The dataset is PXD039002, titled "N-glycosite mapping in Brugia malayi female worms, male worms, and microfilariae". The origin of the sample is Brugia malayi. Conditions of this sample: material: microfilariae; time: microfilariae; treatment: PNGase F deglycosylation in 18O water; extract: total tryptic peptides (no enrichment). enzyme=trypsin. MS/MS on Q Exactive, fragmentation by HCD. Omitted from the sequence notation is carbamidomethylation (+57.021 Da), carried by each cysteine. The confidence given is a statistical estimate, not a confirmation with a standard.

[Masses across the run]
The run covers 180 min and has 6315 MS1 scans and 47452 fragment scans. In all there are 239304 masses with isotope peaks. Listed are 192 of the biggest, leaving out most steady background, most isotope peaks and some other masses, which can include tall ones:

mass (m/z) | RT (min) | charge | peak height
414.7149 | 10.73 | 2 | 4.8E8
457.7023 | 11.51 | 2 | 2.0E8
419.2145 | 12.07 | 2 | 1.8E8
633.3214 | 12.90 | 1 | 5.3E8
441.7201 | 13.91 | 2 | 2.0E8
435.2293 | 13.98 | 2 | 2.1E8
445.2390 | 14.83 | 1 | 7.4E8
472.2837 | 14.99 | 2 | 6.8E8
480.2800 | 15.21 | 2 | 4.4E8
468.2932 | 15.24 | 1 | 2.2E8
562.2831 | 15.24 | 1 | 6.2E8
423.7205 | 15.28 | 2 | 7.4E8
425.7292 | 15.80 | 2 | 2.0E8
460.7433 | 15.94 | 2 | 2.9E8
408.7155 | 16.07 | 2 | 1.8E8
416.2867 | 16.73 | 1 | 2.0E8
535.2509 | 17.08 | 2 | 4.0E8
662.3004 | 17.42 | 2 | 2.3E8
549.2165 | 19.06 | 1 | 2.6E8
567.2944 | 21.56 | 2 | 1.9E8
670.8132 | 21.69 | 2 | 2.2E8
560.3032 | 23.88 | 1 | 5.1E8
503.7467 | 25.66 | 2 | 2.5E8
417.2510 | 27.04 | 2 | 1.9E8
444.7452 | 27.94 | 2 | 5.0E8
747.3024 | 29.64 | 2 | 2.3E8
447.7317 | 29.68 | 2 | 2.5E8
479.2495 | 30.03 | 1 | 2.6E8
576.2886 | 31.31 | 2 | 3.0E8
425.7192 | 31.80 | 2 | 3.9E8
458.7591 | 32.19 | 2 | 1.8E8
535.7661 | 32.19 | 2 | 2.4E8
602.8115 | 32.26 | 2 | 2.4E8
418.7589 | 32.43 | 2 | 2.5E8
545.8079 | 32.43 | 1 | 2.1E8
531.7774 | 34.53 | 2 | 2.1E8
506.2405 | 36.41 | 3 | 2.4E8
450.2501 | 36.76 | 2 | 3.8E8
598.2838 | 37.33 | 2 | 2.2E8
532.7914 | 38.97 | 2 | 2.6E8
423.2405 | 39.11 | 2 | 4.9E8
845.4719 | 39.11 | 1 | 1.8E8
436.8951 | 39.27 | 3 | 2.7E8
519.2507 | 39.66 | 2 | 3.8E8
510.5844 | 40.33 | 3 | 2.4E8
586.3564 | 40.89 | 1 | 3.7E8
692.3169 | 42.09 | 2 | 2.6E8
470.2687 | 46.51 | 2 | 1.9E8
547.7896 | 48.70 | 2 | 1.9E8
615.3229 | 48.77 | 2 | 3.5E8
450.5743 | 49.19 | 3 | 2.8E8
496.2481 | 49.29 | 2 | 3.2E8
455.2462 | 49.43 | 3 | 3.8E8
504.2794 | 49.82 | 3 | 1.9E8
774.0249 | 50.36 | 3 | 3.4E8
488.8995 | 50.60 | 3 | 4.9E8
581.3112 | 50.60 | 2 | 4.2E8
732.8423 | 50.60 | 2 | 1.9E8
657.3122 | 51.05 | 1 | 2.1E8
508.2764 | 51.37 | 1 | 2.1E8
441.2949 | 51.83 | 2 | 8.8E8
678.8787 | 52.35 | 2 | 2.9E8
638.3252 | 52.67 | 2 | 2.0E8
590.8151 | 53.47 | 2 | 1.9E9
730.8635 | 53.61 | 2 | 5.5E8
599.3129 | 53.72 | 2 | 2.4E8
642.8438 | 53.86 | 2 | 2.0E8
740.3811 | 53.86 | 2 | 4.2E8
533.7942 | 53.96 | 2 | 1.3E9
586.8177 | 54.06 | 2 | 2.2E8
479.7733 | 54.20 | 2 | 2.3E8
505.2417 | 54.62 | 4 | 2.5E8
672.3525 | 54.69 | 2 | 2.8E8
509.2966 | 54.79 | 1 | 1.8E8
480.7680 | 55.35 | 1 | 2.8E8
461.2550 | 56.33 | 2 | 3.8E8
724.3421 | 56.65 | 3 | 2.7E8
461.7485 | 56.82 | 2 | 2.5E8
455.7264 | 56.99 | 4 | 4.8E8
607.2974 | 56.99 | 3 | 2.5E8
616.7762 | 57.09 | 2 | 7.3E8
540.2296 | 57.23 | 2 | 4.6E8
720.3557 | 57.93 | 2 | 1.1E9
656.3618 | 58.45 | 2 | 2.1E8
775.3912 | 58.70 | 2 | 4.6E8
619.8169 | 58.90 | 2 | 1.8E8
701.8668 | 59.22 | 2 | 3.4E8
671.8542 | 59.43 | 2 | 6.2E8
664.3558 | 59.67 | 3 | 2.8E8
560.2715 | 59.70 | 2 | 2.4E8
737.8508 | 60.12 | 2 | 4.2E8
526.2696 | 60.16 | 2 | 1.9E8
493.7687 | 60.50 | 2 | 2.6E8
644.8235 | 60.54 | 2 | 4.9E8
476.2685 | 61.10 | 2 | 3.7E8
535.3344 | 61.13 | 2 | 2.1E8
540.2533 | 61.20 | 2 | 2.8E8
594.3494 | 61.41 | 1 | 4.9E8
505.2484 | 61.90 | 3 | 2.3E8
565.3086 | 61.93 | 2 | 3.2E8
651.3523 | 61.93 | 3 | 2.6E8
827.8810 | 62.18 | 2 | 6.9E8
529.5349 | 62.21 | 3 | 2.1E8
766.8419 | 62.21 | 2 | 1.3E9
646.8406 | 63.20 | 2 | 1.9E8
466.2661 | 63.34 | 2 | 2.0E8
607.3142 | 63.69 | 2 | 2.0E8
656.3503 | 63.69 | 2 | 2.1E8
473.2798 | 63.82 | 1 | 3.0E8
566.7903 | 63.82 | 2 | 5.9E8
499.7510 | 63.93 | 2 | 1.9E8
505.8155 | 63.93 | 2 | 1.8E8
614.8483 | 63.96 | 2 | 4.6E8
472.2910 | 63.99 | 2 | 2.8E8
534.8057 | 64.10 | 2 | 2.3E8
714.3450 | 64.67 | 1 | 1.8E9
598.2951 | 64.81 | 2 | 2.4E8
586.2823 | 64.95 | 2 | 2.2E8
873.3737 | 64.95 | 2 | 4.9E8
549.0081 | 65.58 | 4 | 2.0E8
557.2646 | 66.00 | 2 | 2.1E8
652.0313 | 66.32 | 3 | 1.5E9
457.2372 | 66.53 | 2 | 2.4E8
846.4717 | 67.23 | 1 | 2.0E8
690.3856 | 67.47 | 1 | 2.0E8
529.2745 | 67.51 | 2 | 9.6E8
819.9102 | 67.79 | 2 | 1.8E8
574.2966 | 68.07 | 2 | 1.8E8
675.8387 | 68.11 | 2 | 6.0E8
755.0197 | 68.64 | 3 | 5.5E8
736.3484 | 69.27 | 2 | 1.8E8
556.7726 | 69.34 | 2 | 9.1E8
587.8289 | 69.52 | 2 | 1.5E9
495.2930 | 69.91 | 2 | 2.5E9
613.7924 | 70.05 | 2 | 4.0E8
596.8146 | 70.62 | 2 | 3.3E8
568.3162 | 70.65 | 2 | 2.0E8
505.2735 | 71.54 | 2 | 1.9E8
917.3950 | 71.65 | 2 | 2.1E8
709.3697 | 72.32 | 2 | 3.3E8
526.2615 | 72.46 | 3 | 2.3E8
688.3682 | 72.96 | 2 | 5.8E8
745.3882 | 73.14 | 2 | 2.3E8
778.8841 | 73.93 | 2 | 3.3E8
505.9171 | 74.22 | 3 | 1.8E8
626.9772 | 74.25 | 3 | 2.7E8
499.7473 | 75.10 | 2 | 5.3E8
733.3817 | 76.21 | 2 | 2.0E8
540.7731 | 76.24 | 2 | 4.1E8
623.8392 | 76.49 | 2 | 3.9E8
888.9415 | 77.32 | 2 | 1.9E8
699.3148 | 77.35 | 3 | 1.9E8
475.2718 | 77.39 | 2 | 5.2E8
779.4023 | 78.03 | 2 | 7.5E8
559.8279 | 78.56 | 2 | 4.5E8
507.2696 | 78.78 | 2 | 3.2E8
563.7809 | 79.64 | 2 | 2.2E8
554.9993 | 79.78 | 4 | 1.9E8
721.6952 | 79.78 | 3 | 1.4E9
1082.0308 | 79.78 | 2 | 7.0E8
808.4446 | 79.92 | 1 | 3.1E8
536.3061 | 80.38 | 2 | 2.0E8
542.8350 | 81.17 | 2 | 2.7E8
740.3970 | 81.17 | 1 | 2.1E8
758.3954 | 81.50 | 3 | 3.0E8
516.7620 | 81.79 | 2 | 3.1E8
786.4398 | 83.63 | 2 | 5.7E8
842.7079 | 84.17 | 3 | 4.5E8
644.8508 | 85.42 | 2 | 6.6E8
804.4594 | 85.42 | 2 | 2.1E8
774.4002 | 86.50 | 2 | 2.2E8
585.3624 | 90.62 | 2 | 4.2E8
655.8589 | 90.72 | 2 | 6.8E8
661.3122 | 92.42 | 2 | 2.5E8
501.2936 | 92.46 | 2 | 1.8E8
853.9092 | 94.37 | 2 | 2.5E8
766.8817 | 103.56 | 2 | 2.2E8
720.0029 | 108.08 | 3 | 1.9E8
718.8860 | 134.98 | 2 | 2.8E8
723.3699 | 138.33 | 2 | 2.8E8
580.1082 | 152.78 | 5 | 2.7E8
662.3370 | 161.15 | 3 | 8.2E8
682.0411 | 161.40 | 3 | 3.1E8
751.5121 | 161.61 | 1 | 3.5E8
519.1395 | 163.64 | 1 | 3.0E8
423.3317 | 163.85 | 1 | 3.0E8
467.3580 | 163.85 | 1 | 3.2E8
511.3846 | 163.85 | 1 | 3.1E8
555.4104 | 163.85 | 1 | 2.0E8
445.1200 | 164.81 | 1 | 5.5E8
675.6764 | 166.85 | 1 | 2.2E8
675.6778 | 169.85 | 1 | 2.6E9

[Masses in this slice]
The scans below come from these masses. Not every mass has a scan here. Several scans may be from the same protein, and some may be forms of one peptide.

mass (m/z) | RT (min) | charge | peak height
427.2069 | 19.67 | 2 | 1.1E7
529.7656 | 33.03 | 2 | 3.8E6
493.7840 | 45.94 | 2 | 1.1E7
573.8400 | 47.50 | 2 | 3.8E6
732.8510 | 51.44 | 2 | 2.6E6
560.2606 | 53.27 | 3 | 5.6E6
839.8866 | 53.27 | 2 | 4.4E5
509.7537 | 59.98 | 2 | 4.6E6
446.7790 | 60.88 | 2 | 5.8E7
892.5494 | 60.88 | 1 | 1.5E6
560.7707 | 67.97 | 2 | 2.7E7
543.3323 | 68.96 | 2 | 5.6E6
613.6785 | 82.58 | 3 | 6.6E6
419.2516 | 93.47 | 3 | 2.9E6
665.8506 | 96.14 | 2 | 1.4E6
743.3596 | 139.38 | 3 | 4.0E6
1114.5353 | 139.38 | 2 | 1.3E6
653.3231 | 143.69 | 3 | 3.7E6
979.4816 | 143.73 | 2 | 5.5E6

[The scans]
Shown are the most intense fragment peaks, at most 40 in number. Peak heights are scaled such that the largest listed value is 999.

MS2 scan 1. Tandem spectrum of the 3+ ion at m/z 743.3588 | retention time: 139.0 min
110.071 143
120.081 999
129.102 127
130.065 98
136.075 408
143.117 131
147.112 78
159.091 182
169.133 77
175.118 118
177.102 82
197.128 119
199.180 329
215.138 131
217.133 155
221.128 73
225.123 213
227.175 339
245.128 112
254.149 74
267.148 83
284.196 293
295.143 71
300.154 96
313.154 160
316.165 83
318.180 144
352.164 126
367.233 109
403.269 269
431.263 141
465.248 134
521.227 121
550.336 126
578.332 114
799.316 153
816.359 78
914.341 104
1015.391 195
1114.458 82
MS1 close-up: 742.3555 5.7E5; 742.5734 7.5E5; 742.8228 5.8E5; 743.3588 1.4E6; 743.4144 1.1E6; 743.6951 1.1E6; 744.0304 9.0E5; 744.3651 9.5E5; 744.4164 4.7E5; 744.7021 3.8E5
Matches: {"ELGIPFATTAIVTDYDCWR": 0.90}
Explained peaks:
| m/z | ion |
|---|---|
| 120.081 | imm(F) |
| 136.075 | imm(Y) |
| 159.091 | imm(W) |
| 175.118 | y1 |
| 215.138 | a2 |
| 217.133 | internal PF-CO |
| 225.123 | b2-H2O |
| 245.128 | internal PF |
| 284.196 | internal LGI |
| 300.154 | b3 |
| 316.165 | internal PFA |
| 521.227 | y3 |
| 799.316 | y5 |
| 914.341 | y6 |
| 1015.391 | y7 |
| 1114.458 | y8 |

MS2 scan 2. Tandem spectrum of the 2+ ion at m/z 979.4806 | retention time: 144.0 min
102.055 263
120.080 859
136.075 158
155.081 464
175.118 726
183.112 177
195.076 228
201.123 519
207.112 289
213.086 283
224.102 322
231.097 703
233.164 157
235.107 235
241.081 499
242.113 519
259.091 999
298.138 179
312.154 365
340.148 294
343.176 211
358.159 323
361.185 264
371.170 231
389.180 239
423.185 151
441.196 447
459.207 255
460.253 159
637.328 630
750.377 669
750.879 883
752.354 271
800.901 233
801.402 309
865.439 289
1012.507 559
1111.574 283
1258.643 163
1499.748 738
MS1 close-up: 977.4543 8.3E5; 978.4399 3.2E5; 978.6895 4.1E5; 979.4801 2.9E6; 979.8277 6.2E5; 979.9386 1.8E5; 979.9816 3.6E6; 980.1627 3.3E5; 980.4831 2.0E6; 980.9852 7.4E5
Matches: {"EEVTPGSFVFLDSFIDR": 0.99}
Explained peaks:
| m/z | ion |
|---|---|
| 102.055 | a1 |
| 120.080 | imm(F) |
| 155.081 | internal PG |
| 175.118 | y1 |
| 183.112 | internal VT-H2O |
| 201.123 | internal VT |
| 207.112 | internal SF-CO |
| 224.102 | internal PGS-H2O |
| 231.097 | a2 |
| 235.107 | internal SF |
| 241.081 | b2-H2O |
| 242.113 | internal PGS |
| 259.091 | b2 |
| 340.148 | b3-H2O |
| 358.159 | b3 |
| 389.180 | internal PGSF |
| 441.196 | b4-H2O |
| 459.207 | b4 |
| 637.328 | y5 |
| 750.377 | y13++ |
| 750.879 | y13++ M+1 |
| 752.354 | y6 |
| 800.901 | y14++ |
| 801.402 | y14++ M+1 |
| 865.439 | y7 |
| 1012.507 | y8 |
| 1111.574 | y9 |
| 1258.643 | y10 |
| 1499.748 | y13 |

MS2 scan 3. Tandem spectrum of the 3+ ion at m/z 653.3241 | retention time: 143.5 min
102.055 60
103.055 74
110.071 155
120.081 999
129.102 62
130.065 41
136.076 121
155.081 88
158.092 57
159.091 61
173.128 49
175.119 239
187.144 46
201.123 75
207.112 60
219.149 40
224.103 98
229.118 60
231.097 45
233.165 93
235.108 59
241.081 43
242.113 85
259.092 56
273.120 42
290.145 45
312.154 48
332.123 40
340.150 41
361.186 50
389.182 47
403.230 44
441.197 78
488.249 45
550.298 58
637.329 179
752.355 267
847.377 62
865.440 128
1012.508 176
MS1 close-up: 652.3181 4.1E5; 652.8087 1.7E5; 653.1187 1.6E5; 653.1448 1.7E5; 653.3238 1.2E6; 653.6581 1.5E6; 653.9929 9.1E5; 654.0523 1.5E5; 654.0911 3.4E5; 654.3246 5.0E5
Same neutral mass as scan 2, at another charge and at about the same time. Recurring here: scan 2's b2, y1, y5, y6, y7 and y8.
Matches: {"EEVTPGSFVFLDSFIDR": 0.99}
Explained peaks:
| m/z | ion |
|---|---|
| 102.055 | a1 |
| 120.081 | imm(F) |
| 155.081 | internal PG |
| 158.092 | y1-NH3 |
| 173.128 | internal VT-CO |
| 175.119 | y1 |
| 201.123 | internal VT |
| 207.112 | internal SF-CO |
| 224.103 | internal PGS-H2O |
| 229.118 | internal EV |
| 231.097 | a2 |
| 235.108 | internal SF |
| 241.081 | b2-H2O |
| 242.113 | internal PGS |
| 259.092 | b2 |
| 273.120 | y2-NH3 |
| 290.145 | y2 |
| 340.150 | b3-H2O |
| 389.182 | internal PGSF |
| 403.230 | y3 |
| 441.197 | b4-H2O |
| 488.249 | internal PGSFV |
| 550.298 | y4 |
| 637.329 | y5 |
| 752.355 | y6 |
| 847.377 | b8 |
| 865.440 | y7 |
| 1012.508 | y8 |

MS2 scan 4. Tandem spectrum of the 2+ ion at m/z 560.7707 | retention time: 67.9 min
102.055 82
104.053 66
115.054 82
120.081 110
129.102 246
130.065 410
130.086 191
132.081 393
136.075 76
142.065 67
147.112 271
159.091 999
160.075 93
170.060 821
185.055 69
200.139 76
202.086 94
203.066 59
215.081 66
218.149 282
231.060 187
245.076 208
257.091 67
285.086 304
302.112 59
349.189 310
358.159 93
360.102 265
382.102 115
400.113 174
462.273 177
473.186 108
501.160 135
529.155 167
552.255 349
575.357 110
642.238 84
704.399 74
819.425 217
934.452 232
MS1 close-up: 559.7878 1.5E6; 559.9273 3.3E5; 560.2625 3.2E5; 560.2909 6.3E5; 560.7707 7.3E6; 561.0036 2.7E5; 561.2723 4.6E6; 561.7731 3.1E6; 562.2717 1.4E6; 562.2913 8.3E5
Matches: {"WDDEIIMAK": 0.99}
Explained peaks:
| m/z | ion |
|---|---|
| 102.055 | imm(E) |
| 104.053 | imm(M) |
| 129.102 | y1-H2O |
| 130.086 | y1-NH3 |
| 147.112 | y1 |
| 159.091 | imm(W) |
| 200.139 | y2-H2O |
| 203.066 | internal DD-CO |
| 218.149 | y2 |
| 231.060 | internal DD |
| 245.076 | internal DE |
| 302.112 | b2 |
| 349.189 | y3 |
| 358.159 | internal DEI |
| 360.102 | internal DDE |
| 462.273 | y4 |
| 473.186 | internal DDEI |
| 552.255 | parent-NH3++ |
| 575.357 | y5 |
| 704.399 | y6 |
| 819.425 | y7 |
| 934.452 | y8 |

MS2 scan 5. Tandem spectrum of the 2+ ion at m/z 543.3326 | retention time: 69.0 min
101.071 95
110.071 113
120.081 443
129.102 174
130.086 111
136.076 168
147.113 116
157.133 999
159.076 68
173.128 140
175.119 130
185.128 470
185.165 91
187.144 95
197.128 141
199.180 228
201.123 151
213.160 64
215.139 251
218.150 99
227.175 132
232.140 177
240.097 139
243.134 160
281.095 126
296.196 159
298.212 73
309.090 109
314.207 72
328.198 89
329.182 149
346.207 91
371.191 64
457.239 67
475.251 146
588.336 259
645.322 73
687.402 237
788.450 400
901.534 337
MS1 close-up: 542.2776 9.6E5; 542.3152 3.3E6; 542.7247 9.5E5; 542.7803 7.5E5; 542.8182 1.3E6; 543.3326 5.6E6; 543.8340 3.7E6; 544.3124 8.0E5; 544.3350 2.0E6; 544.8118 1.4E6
Matches: {"AILTVLEQAK": 0.99}
Explained peaks:
| m/z | ion |
|---|---|
| 101.071 | imm(Q) |
| 129.102 | y1-H2O |
| 130.086 | y1-NH3 |
| 147.113 | y1 |
| 157.133 | a2 |
| 185.128 | b2 |
| 185.165 | internal VL-CO |
| 187.144 | internal LT-CO |
| 197.128 | internal LT-H2O |
| 199.180 | internal IL-CO |
| 201.123 | y2-NH3 |
| 213.160 | internal VL |
| 215.139 | internal LT |
| 218.150 | y2 |
| 227.175 | internal IL |
| 243.134 | internal LE |
| 296.196 | internal LTV-H2O |
| 298.212 | b3 |
| 314.207 | internal LTV |
| 328.198 | y3-H2O |
| 329.182 | y3-NH3 |
| 346.207 | y3 |
| 371.191 | internal LEQ |
| 457.239 | y4-H2O |
| 475.251 | y4 |
| 588.336 | y5 |
| 687.402 | y6 |
| 788.450 | y7 |
| 901.534 | y8 |

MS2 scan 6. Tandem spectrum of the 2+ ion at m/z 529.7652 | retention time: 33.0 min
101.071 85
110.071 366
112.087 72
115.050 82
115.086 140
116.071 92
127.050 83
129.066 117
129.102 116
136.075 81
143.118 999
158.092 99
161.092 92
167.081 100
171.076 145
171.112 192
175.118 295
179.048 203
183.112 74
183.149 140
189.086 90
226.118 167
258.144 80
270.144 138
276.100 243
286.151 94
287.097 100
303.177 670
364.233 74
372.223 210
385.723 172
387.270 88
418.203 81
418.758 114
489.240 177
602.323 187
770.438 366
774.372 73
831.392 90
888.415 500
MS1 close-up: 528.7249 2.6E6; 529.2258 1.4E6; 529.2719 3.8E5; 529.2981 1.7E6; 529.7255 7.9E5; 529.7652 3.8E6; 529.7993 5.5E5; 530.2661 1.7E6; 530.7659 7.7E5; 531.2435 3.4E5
Matches: {"GIGGGDLADQR": 0.99}
Explained peaks:
| m/z | ion |
|---|---|
| 101.071 | imm(Q) |
| 112.087 | imm(R-NH3) |
| 115.050 | internal GG |
| 143.118 | a2 |
| 158.092 | y1-NH3 |
| 171.112 | b2 |
| 175.118 | y1 |
| 286.151 | y2-NH3 |
| 287.097 | internal GGGD |
| 303.177 | y2 |
| 418.203 | y3 |
| 489.240 | y4 |
| 602.323 | y5 |
| 774.372 | y7 |
| 831.392 | y8 |
| 888.415 | y9 |

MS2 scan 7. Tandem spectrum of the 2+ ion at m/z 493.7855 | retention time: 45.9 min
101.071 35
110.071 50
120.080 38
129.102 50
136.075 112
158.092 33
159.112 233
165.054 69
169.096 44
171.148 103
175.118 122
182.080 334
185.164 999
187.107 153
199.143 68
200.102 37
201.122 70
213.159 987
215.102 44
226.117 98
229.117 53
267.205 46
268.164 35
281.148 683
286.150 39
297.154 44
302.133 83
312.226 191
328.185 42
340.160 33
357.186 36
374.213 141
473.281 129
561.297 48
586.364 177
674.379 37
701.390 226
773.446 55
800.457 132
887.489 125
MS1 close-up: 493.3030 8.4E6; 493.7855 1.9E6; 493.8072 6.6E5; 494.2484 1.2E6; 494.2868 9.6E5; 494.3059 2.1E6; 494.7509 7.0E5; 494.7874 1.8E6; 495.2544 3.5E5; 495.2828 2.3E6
Matches: {"VSVDLVAQR": 0.99}
Explained peaks:
| m/z | ion |
|---|---|
| 101.071 | imm(Q) |
| 158.092 | y1-NH3 |
| 159.112 | a2 |
| 169.096 | b2-H2O |
| 175.118 | y1 |
| 187.107 | b2 |
| 268.164 | b3-H2O |
| 286.150 | y2-NH3 |
| 302.133 | internal SVD |
| 328.185 | internal VDL |
| 357.186 | y3-NH3 |
| 374.213 | y3 |
| 473.281 | y4 |
| 586.364 | y5 |
| 701.390 | y6 |
| 800.457 | y7 |
| 887.489 | y8 |

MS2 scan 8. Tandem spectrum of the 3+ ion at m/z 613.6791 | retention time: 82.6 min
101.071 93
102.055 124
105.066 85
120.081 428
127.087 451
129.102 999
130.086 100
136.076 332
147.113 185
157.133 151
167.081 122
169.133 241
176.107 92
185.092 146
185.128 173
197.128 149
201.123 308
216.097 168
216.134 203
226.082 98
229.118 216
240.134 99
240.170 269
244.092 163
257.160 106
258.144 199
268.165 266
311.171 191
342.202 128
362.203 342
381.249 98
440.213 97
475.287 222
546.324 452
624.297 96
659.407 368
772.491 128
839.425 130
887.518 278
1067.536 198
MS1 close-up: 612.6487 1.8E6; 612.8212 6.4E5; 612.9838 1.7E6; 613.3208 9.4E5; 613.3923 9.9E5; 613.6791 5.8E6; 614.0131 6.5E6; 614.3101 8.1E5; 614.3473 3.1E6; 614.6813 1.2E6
Matches: {"SKPSPVNELDILALSQK": 0.99}
Explained peaks:
| m/z | ion |
|---|---|
| 101.071 | imm(Q) |
| 102.055 | imm(E) |
| 129.102 | y1-H2O |
| 130.086 | y1-NH3 |
| 147.113 | y1 |
| 216.134 | b2 |
| 240.134 | b5-H2O++ |
| 257.160 | y2-H2O |
| 258.144 | y2-NH3 |
| 311.171 | internal PVN |
| 342.202 | internal LDI |
| 362.203 | y3 |
| 440.213 | internal PVNE |
| 475.287 | y4 |
| 546.324 | y5 |
| 624.297 | internal PSPVNE |
| 659.407 | y6 |
| 772.491 | y7 |
| 839.425 | b8 |
| 887.518 | y8 |
| 1067.536 | b10 |

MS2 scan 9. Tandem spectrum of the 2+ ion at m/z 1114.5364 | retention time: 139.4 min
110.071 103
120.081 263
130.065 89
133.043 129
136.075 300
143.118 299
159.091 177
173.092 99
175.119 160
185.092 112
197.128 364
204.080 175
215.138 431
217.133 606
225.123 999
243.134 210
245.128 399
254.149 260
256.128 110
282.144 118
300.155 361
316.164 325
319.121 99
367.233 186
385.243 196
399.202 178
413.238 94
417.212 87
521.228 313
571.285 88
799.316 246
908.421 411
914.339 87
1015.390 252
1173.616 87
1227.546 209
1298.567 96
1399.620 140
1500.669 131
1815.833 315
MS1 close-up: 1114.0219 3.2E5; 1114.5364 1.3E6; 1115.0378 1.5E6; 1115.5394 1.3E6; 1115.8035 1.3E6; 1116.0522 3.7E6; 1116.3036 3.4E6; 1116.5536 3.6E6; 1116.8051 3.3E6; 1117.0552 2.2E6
Same neutral mass as scan 1, in a different charge state and at about the same time. The peaks in common include that scan's b3, y1, y3, y5, y6 and y7.
Matches: {"ELGIPFATTAIVTDYDCWR": 0.99}
Explained peaks:
| m/z | ion |
|---|---|
| 120.081 | imm(F) |
| 133.043 | imm(C(cam)) |
| 136.075 | imm(Y) |
| 159.091 | imm(W) |
| 173.092 | internal AT |
| 175.119 | y1 |
| 215.138 | a2 |
| 217.133 | internal PF-CO |
| 225.123 | b2-H2O |
| 243.134 | b2 |
| 245.128 | internal PF |
| 282.144 | b3-H2O |
| 300.155 | b3 |
| 316.164 | internal PFA |
| 385.243 | a4 |
| 413.238 | b4 |
| 417.212 | internal PFAT |
| 521.228 | y3 |
| 799.316 | y5 |
| 908.421 | y15++ |
| 914.339 | y6 |
| 1015.390 | y7 |
| 1227.546 | y9 |
| 1399.620 | y11 |
| 1500.669 | y12 |
| 1815.833 | y15 |

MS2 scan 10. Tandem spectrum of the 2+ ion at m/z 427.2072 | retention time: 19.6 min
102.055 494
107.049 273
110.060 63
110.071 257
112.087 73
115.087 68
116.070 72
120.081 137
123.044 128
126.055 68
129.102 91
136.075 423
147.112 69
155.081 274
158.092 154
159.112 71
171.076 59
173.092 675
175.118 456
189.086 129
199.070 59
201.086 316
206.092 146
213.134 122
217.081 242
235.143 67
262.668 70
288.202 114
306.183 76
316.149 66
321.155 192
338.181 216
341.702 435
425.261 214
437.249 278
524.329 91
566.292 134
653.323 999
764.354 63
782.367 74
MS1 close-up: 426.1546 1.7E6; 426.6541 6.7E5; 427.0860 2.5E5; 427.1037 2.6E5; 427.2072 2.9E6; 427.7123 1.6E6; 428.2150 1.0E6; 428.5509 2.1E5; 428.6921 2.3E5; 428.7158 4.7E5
Matches: {"AESEVYR": 0.99}
Explained peaks:
| m/z | ion |
|---|---|
| 102.055 | imm(E) |
| 112.087 | imm(R-NH3) |
| 136.075 | imm(Y) |
| 158.092 | y1-NH3 |
| 173.092 | a2 |
| 175.118 | y1 |
| 189.086 | internal ES-CO |
| 199.070 | internal ES-H2O |
| 201.086 | b2 |
| 217.081 | internal ES |
| 316.149 | internal SEV |
| 321.155 | y2-NH3 |
| 338.181 | y2 |
| 437.249 | y3 |
| 566.292 | y4 |
| 653.323 | y5 |
| 764.354 | y6-H2O |
| 782.367 | y6 |

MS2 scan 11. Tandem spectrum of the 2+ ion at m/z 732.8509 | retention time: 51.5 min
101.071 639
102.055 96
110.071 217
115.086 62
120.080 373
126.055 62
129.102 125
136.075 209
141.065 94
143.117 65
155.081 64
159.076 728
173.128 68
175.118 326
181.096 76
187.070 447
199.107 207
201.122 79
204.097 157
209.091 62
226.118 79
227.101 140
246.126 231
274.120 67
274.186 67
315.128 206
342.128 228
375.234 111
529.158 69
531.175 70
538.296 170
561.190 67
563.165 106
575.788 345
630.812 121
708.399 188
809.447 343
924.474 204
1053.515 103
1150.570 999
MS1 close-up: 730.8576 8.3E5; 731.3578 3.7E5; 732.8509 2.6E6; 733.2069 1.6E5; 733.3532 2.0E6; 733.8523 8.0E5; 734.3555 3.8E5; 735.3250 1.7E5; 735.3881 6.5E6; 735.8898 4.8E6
Matches: {"DAQPEDTGIYTVR": 0.99}
Explained peaks:
| m/z | ion |
|---|---|
| 101.071 | imm(Q) |
| 102.055 | imm(E) |
| 136.075 | imm(Y) |
| 159.076 | a2 |
| 173.128 | internal TV-CO |
| 175.118 | y1 |
| 187.070 | b2 |
| 199.107 | internal PE-CO |
| 201.122 | internal TV |
| 209.091 | internal PE-H2O |
| 226.118 | internal QP |
| 227.101 | internal PE |
| 274.186 | y2 |
| 315.128 | b3 |
| 342.128 | internal PED |
| 375.234 | y3 |
| 538.296 | y4 |
| 575.788 | y10++ |
| 630.812 | y11-H2O++ |
| 708.399 | y6 |
| 809.447 | y7 |
| 924.474 | y8 |
| 1053.515 | y9 |
| 1150.570 | y10 |

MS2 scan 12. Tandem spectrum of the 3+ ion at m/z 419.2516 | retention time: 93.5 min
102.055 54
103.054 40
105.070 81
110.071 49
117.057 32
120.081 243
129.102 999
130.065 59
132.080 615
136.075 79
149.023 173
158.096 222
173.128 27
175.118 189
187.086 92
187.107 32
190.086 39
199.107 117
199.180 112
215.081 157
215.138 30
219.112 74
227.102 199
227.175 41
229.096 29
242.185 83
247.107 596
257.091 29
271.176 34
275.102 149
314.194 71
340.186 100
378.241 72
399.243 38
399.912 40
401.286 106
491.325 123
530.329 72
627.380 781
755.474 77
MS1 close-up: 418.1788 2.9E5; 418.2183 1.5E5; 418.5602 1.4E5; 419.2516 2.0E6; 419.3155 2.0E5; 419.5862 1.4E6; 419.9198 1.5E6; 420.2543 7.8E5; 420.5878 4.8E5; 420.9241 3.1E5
Matches: {"EVNRKPEIIR via the M+2 peak": 0.99}
Explained peaks:
| m/z | ion |
|---|---|
| 102.055 | a1 |
| 175.118 | y1 |
| 271.176 | y2-NH3 |
| 314.194 | y5++ |
| 340.186 | internal PEI |
| 378.241 | y6++ |
| 399.243 | internal NRK |
| 401.286 | y3 |
| 530.329 | y4 |
| 627.380 | y5 |
| 755.474 | y6 |

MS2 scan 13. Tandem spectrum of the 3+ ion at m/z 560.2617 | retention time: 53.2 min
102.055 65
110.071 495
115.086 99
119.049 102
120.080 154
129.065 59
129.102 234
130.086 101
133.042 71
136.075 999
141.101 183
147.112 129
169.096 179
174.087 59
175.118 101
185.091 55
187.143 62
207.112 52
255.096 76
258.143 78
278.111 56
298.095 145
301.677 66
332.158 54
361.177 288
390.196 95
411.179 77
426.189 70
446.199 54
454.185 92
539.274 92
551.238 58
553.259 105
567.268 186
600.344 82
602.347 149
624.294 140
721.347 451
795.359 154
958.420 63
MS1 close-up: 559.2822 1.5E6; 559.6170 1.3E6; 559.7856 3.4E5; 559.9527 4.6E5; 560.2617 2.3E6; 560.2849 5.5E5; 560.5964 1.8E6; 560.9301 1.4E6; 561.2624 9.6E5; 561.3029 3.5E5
Matches: {"GVCHIPMYPAYNEK": 0.99}
Explained peaks:
| m/z | ion |
|---|---|
| 102.055 | imm(E) |
| 110.071 | imm(H) |
| 129.102 | a2 |
| 130.086 | y1-NH3 |
| 133.042 | imm(C(cam)) |
| 136.075 | imm(Y) |
| 141.101 | internal PA-CO |
| 147.112 | y1 |
| 169.096 | internal PA |
| 258.143 | y2-H2O |
| 278.111 | internal YN |
| 298.095 | internal CH |
| 332.158 | internal YPA |
| 361.177 | y6++ |
| 390.196 | y3 |
| 411.179 | internal CHI |
| 426.189 | a4 |
| 446.199 | internal PAYN |
| 454.185 | b4 |
| 539.274 | a5 |
| 553.259 | y4 |
| 567.268 | b5 |
| 624.294 | y5 |
| 721.347 | y6 |
| 795.359 | b7 |
| 958.420 | b8 |

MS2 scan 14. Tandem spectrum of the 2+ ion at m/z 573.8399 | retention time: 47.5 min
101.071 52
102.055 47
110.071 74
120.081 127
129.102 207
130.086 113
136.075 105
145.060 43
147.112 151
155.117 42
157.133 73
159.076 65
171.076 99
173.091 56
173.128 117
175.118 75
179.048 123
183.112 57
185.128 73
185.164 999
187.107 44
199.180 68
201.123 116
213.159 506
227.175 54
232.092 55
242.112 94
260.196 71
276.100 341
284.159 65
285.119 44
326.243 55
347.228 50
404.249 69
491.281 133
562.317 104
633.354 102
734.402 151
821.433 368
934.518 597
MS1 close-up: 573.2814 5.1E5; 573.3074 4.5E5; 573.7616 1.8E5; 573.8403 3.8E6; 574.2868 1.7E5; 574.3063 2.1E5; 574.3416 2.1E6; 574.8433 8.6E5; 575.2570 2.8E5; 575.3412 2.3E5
Matches: {"VILSTAASGSLK": 0.99}
Explained peaks:
| m/z | ion |
|---|---|
| 129.102 | y1-H2O |
| 130.086 | y1-NH3 |
| 145.060 | internal SG |
| 147.112 | y1 |
| 159.076 | internal AS |
| 173.091 | internal TA |
| 173.128 | internal LS-CO |
| 183.112 | internal LS-H2O |
| 185.164 | a2 |
| 199.180 | internal IL-CO |
| 201.123 | internal LS |
| 213.159 | b2 |
| 227.175 | internal IL |
| 232.092 | internal SGS |
| 260.196 | y2 |
| 326.243 | b3 |
| 347.228 | y3 |
| 404.249 | y4 |
| 491.281 | y5 |
| 562.317 | y6 |
| 633.354 | y7 |
| 734.402 | y8 |
| 821.433 | y9 |
| 934.518 | y10 |

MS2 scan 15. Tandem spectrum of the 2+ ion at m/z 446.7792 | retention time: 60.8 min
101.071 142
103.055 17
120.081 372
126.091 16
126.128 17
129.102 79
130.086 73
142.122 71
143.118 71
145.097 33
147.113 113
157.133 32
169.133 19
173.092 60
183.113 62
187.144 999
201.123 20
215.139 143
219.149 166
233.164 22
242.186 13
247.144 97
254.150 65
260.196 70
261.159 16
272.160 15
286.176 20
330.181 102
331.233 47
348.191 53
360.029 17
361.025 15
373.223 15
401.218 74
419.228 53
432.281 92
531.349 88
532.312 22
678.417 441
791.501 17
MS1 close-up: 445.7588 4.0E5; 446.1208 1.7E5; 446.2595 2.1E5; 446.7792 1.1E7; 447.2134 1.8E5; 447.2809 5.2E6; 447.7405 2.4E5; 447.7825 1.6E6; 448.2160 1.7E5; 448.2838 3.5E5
Matches: {"TLFVTAIK": 0.99}
Explained peaks:
| m/z | ion |
|---|---|
| 120.081 | imm(F) |
| 129.102 | y1-H2O |
| 130.086 | y1-NH3 |
| 145.097 | internal TA-CO |
| 147.113 | y1 |
| 173.092 | internal TA |
| 183.113 | internal VT-H2O |
| 187.144 | a2 |
| 201.123 | internal VT |
| 215.139 | b2 |
| 219.149 | internal FV-CO |
| 233.164 | internal LF-CO |
| 242.186 | y2-H2O |
| 247.144 | internal FV |
| 254.150 | internal VTA-H2O |
| 260.196 | y2 |
| 261.159 | internal LF |
| 272.160 | internal VTA |
| 286.176 | internal TAI |
| 330.181 | internal FVT-H2O |
| 331.233 | y3 |
| 348.191 | internal FVT |
| 419.228 | internal FVTA |
| 432.281 | y4 |
| 531.349 | y5 |
| 678.417 | y6 |
| 791.501 | y7 |

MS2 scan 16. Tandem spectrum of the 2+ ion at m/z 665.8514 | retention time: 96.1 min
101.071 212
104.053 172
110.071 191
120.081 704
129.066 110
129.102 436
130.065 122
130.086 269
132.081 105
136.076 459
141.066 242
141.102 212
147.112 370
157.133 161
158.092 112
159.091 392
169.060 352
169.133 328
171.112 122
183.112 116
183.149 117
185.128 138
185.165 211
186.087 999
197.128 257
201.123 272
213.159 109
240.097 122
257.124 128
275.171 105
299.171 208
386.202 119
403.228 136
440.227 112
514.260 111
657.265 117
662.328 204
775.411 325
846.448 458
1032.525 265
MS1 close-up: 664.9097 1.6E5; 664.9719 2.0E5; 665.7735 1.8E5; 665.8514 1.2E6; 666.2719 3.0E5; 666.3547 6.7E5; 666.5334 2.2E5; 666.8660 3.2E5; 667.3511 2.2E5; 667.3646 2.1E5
Matches: {"ANLWALMQQGAK": 0.99}
Explained peaks:
| m/z | ion |
|---|---|
| 101.071 | imm(Q) |
| 104.053 | imm(M) |
| 129.066 | internal GA |
| 129.102 | y1-H2O |
| 130.086 | y1-NH3 |
| 147.112 | y1 |
| 157.133 | internal AL-CO |
| 158.092 | a2 |
| 159.091 | imm(W) |
| 169.060 | b2-NH3 |
| 185.128 | internal AL |
| 186.087 | b2 |
| 201.123 | y2-NH3 |
| 257.124 | internal QQ |
| 275.171 | y3 |
| 299.171 | b3 |
| 386.202 | y4-NH3 |
| 403.228 | y4 |
| 514.260 | y5-NH3 |
| 662.328 | y6 |
| 775.411 | y7 |
| 846.448 | y8 |
| 1032.525 | y9 |

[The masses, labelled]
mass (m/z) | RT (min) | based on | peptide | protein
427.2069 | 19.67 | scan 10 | AESEVYR | S-methyl-5'-thioadenosine phosphorylase (A0A0K0J2R9)
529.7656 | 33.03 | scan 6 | GIGGGDLADQR | Bm9529 (A0A0K0JZL4)
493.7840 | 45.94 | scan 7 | VSVDLVAQR | S-methyl-5'-thioadenosine phosphorylase (A0A0K0J2R9)
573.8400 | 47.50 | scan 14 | VILSTAASGSLK | S-methyl-5'-thioadenosine phosphorylase (A0A0K0J2R9)
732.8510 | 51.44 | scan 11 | DAQPEDTGIYTVR | Immunoglobulin I-set domain containing protein (A0A4E9FFJ6)
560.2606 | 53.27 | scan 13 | GVCHIPMYPAYNEK | S-methyl-5'-thioadenosine phosphorylase (A0A0K0J2R9)
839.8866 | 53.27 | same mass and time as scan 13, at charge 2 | GVCHIPMYPAYNEK | S-methyl-5'-thioadenosine phosphorylase (A0A0K0J2R9)
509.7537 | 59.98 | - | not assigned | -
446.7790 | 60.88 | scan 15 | TLFVTAIK | S-methyl-5'-thioadenosine phosphorylase (A0A0K0J2R9)
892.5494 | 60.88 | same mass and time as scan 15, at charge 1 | TLFVTAIK | S-methyl-5'-thioadenosine phosphorylase (A0A0K0J2R9)
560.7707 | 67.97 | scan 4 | WDDEIIMAK | S-methyl-5'-thioadenosine phosphorylase (A0A0K0J2R9)
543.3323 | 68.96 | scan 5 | AILTVLEQAK | a variant or close relative of Immunoglobulin I-set domain containing protein (A0A4E9FFJ6)
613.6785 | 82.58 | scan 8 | SKPSPVNELDILALSQK | Bm9529 (A0A0K0JZL4)
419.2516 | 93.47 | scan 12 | EVNRKPEIIR via the M+2 peak | Immunoglobulin I-set domain containing protein (A0A4E9FFJ6)
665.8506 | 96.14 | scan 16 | ANLWALMQQGAK | S-methyl-5'-thioadenosine phosphorylase (A0A0K0J2R9)
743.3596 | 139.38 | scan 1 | ELGIPFATTAIVTDYDCWR | S-methyl-5'-thioadenosine phosphorylase (A0A0K0J2R9)
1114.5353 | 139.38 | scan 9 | ELGIPFATTAIVTDYDCWR | S-methyl-5'-thioadenosine phosphorylase (A0A0K0J2R9)
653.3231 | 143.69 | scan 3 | EEVTPGSFVFLDSFIDR | S-methyl-5'-thioadenosine phosphorylase (A0A0K0J2R9)
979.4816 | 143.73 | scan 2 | EEVTPGSFVFLDSFIDR | S-methyl-5'-thioadenosine phosphorylase (A0A0K0J2R9)

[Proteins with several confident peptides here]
- Scans 1, 2, 3, 4, 7, 9, 10, 13, 14, 15 and 16: 9 peptides of S-methyl-5'-thioadenosine phosphorylase (Bm1716, A0A0K0J2R9). These scans cover residues 69-109, 127-140, 174-180, 200-218, 223-231, 241-248 and 255-263 of its 283 residues.
- Scans 5, 11 and 12: 3 peptides of Immunoglobulin I-set domain containing protein (Bm2092, A0A4E9FFJ6) or of its close relatives.
- Scans 6 and 8: 2 peptides of Bm9529 (Bm9529, A0A0K0JZL4). These scans cover residues 67-83 and 145-155 of its 288 residues.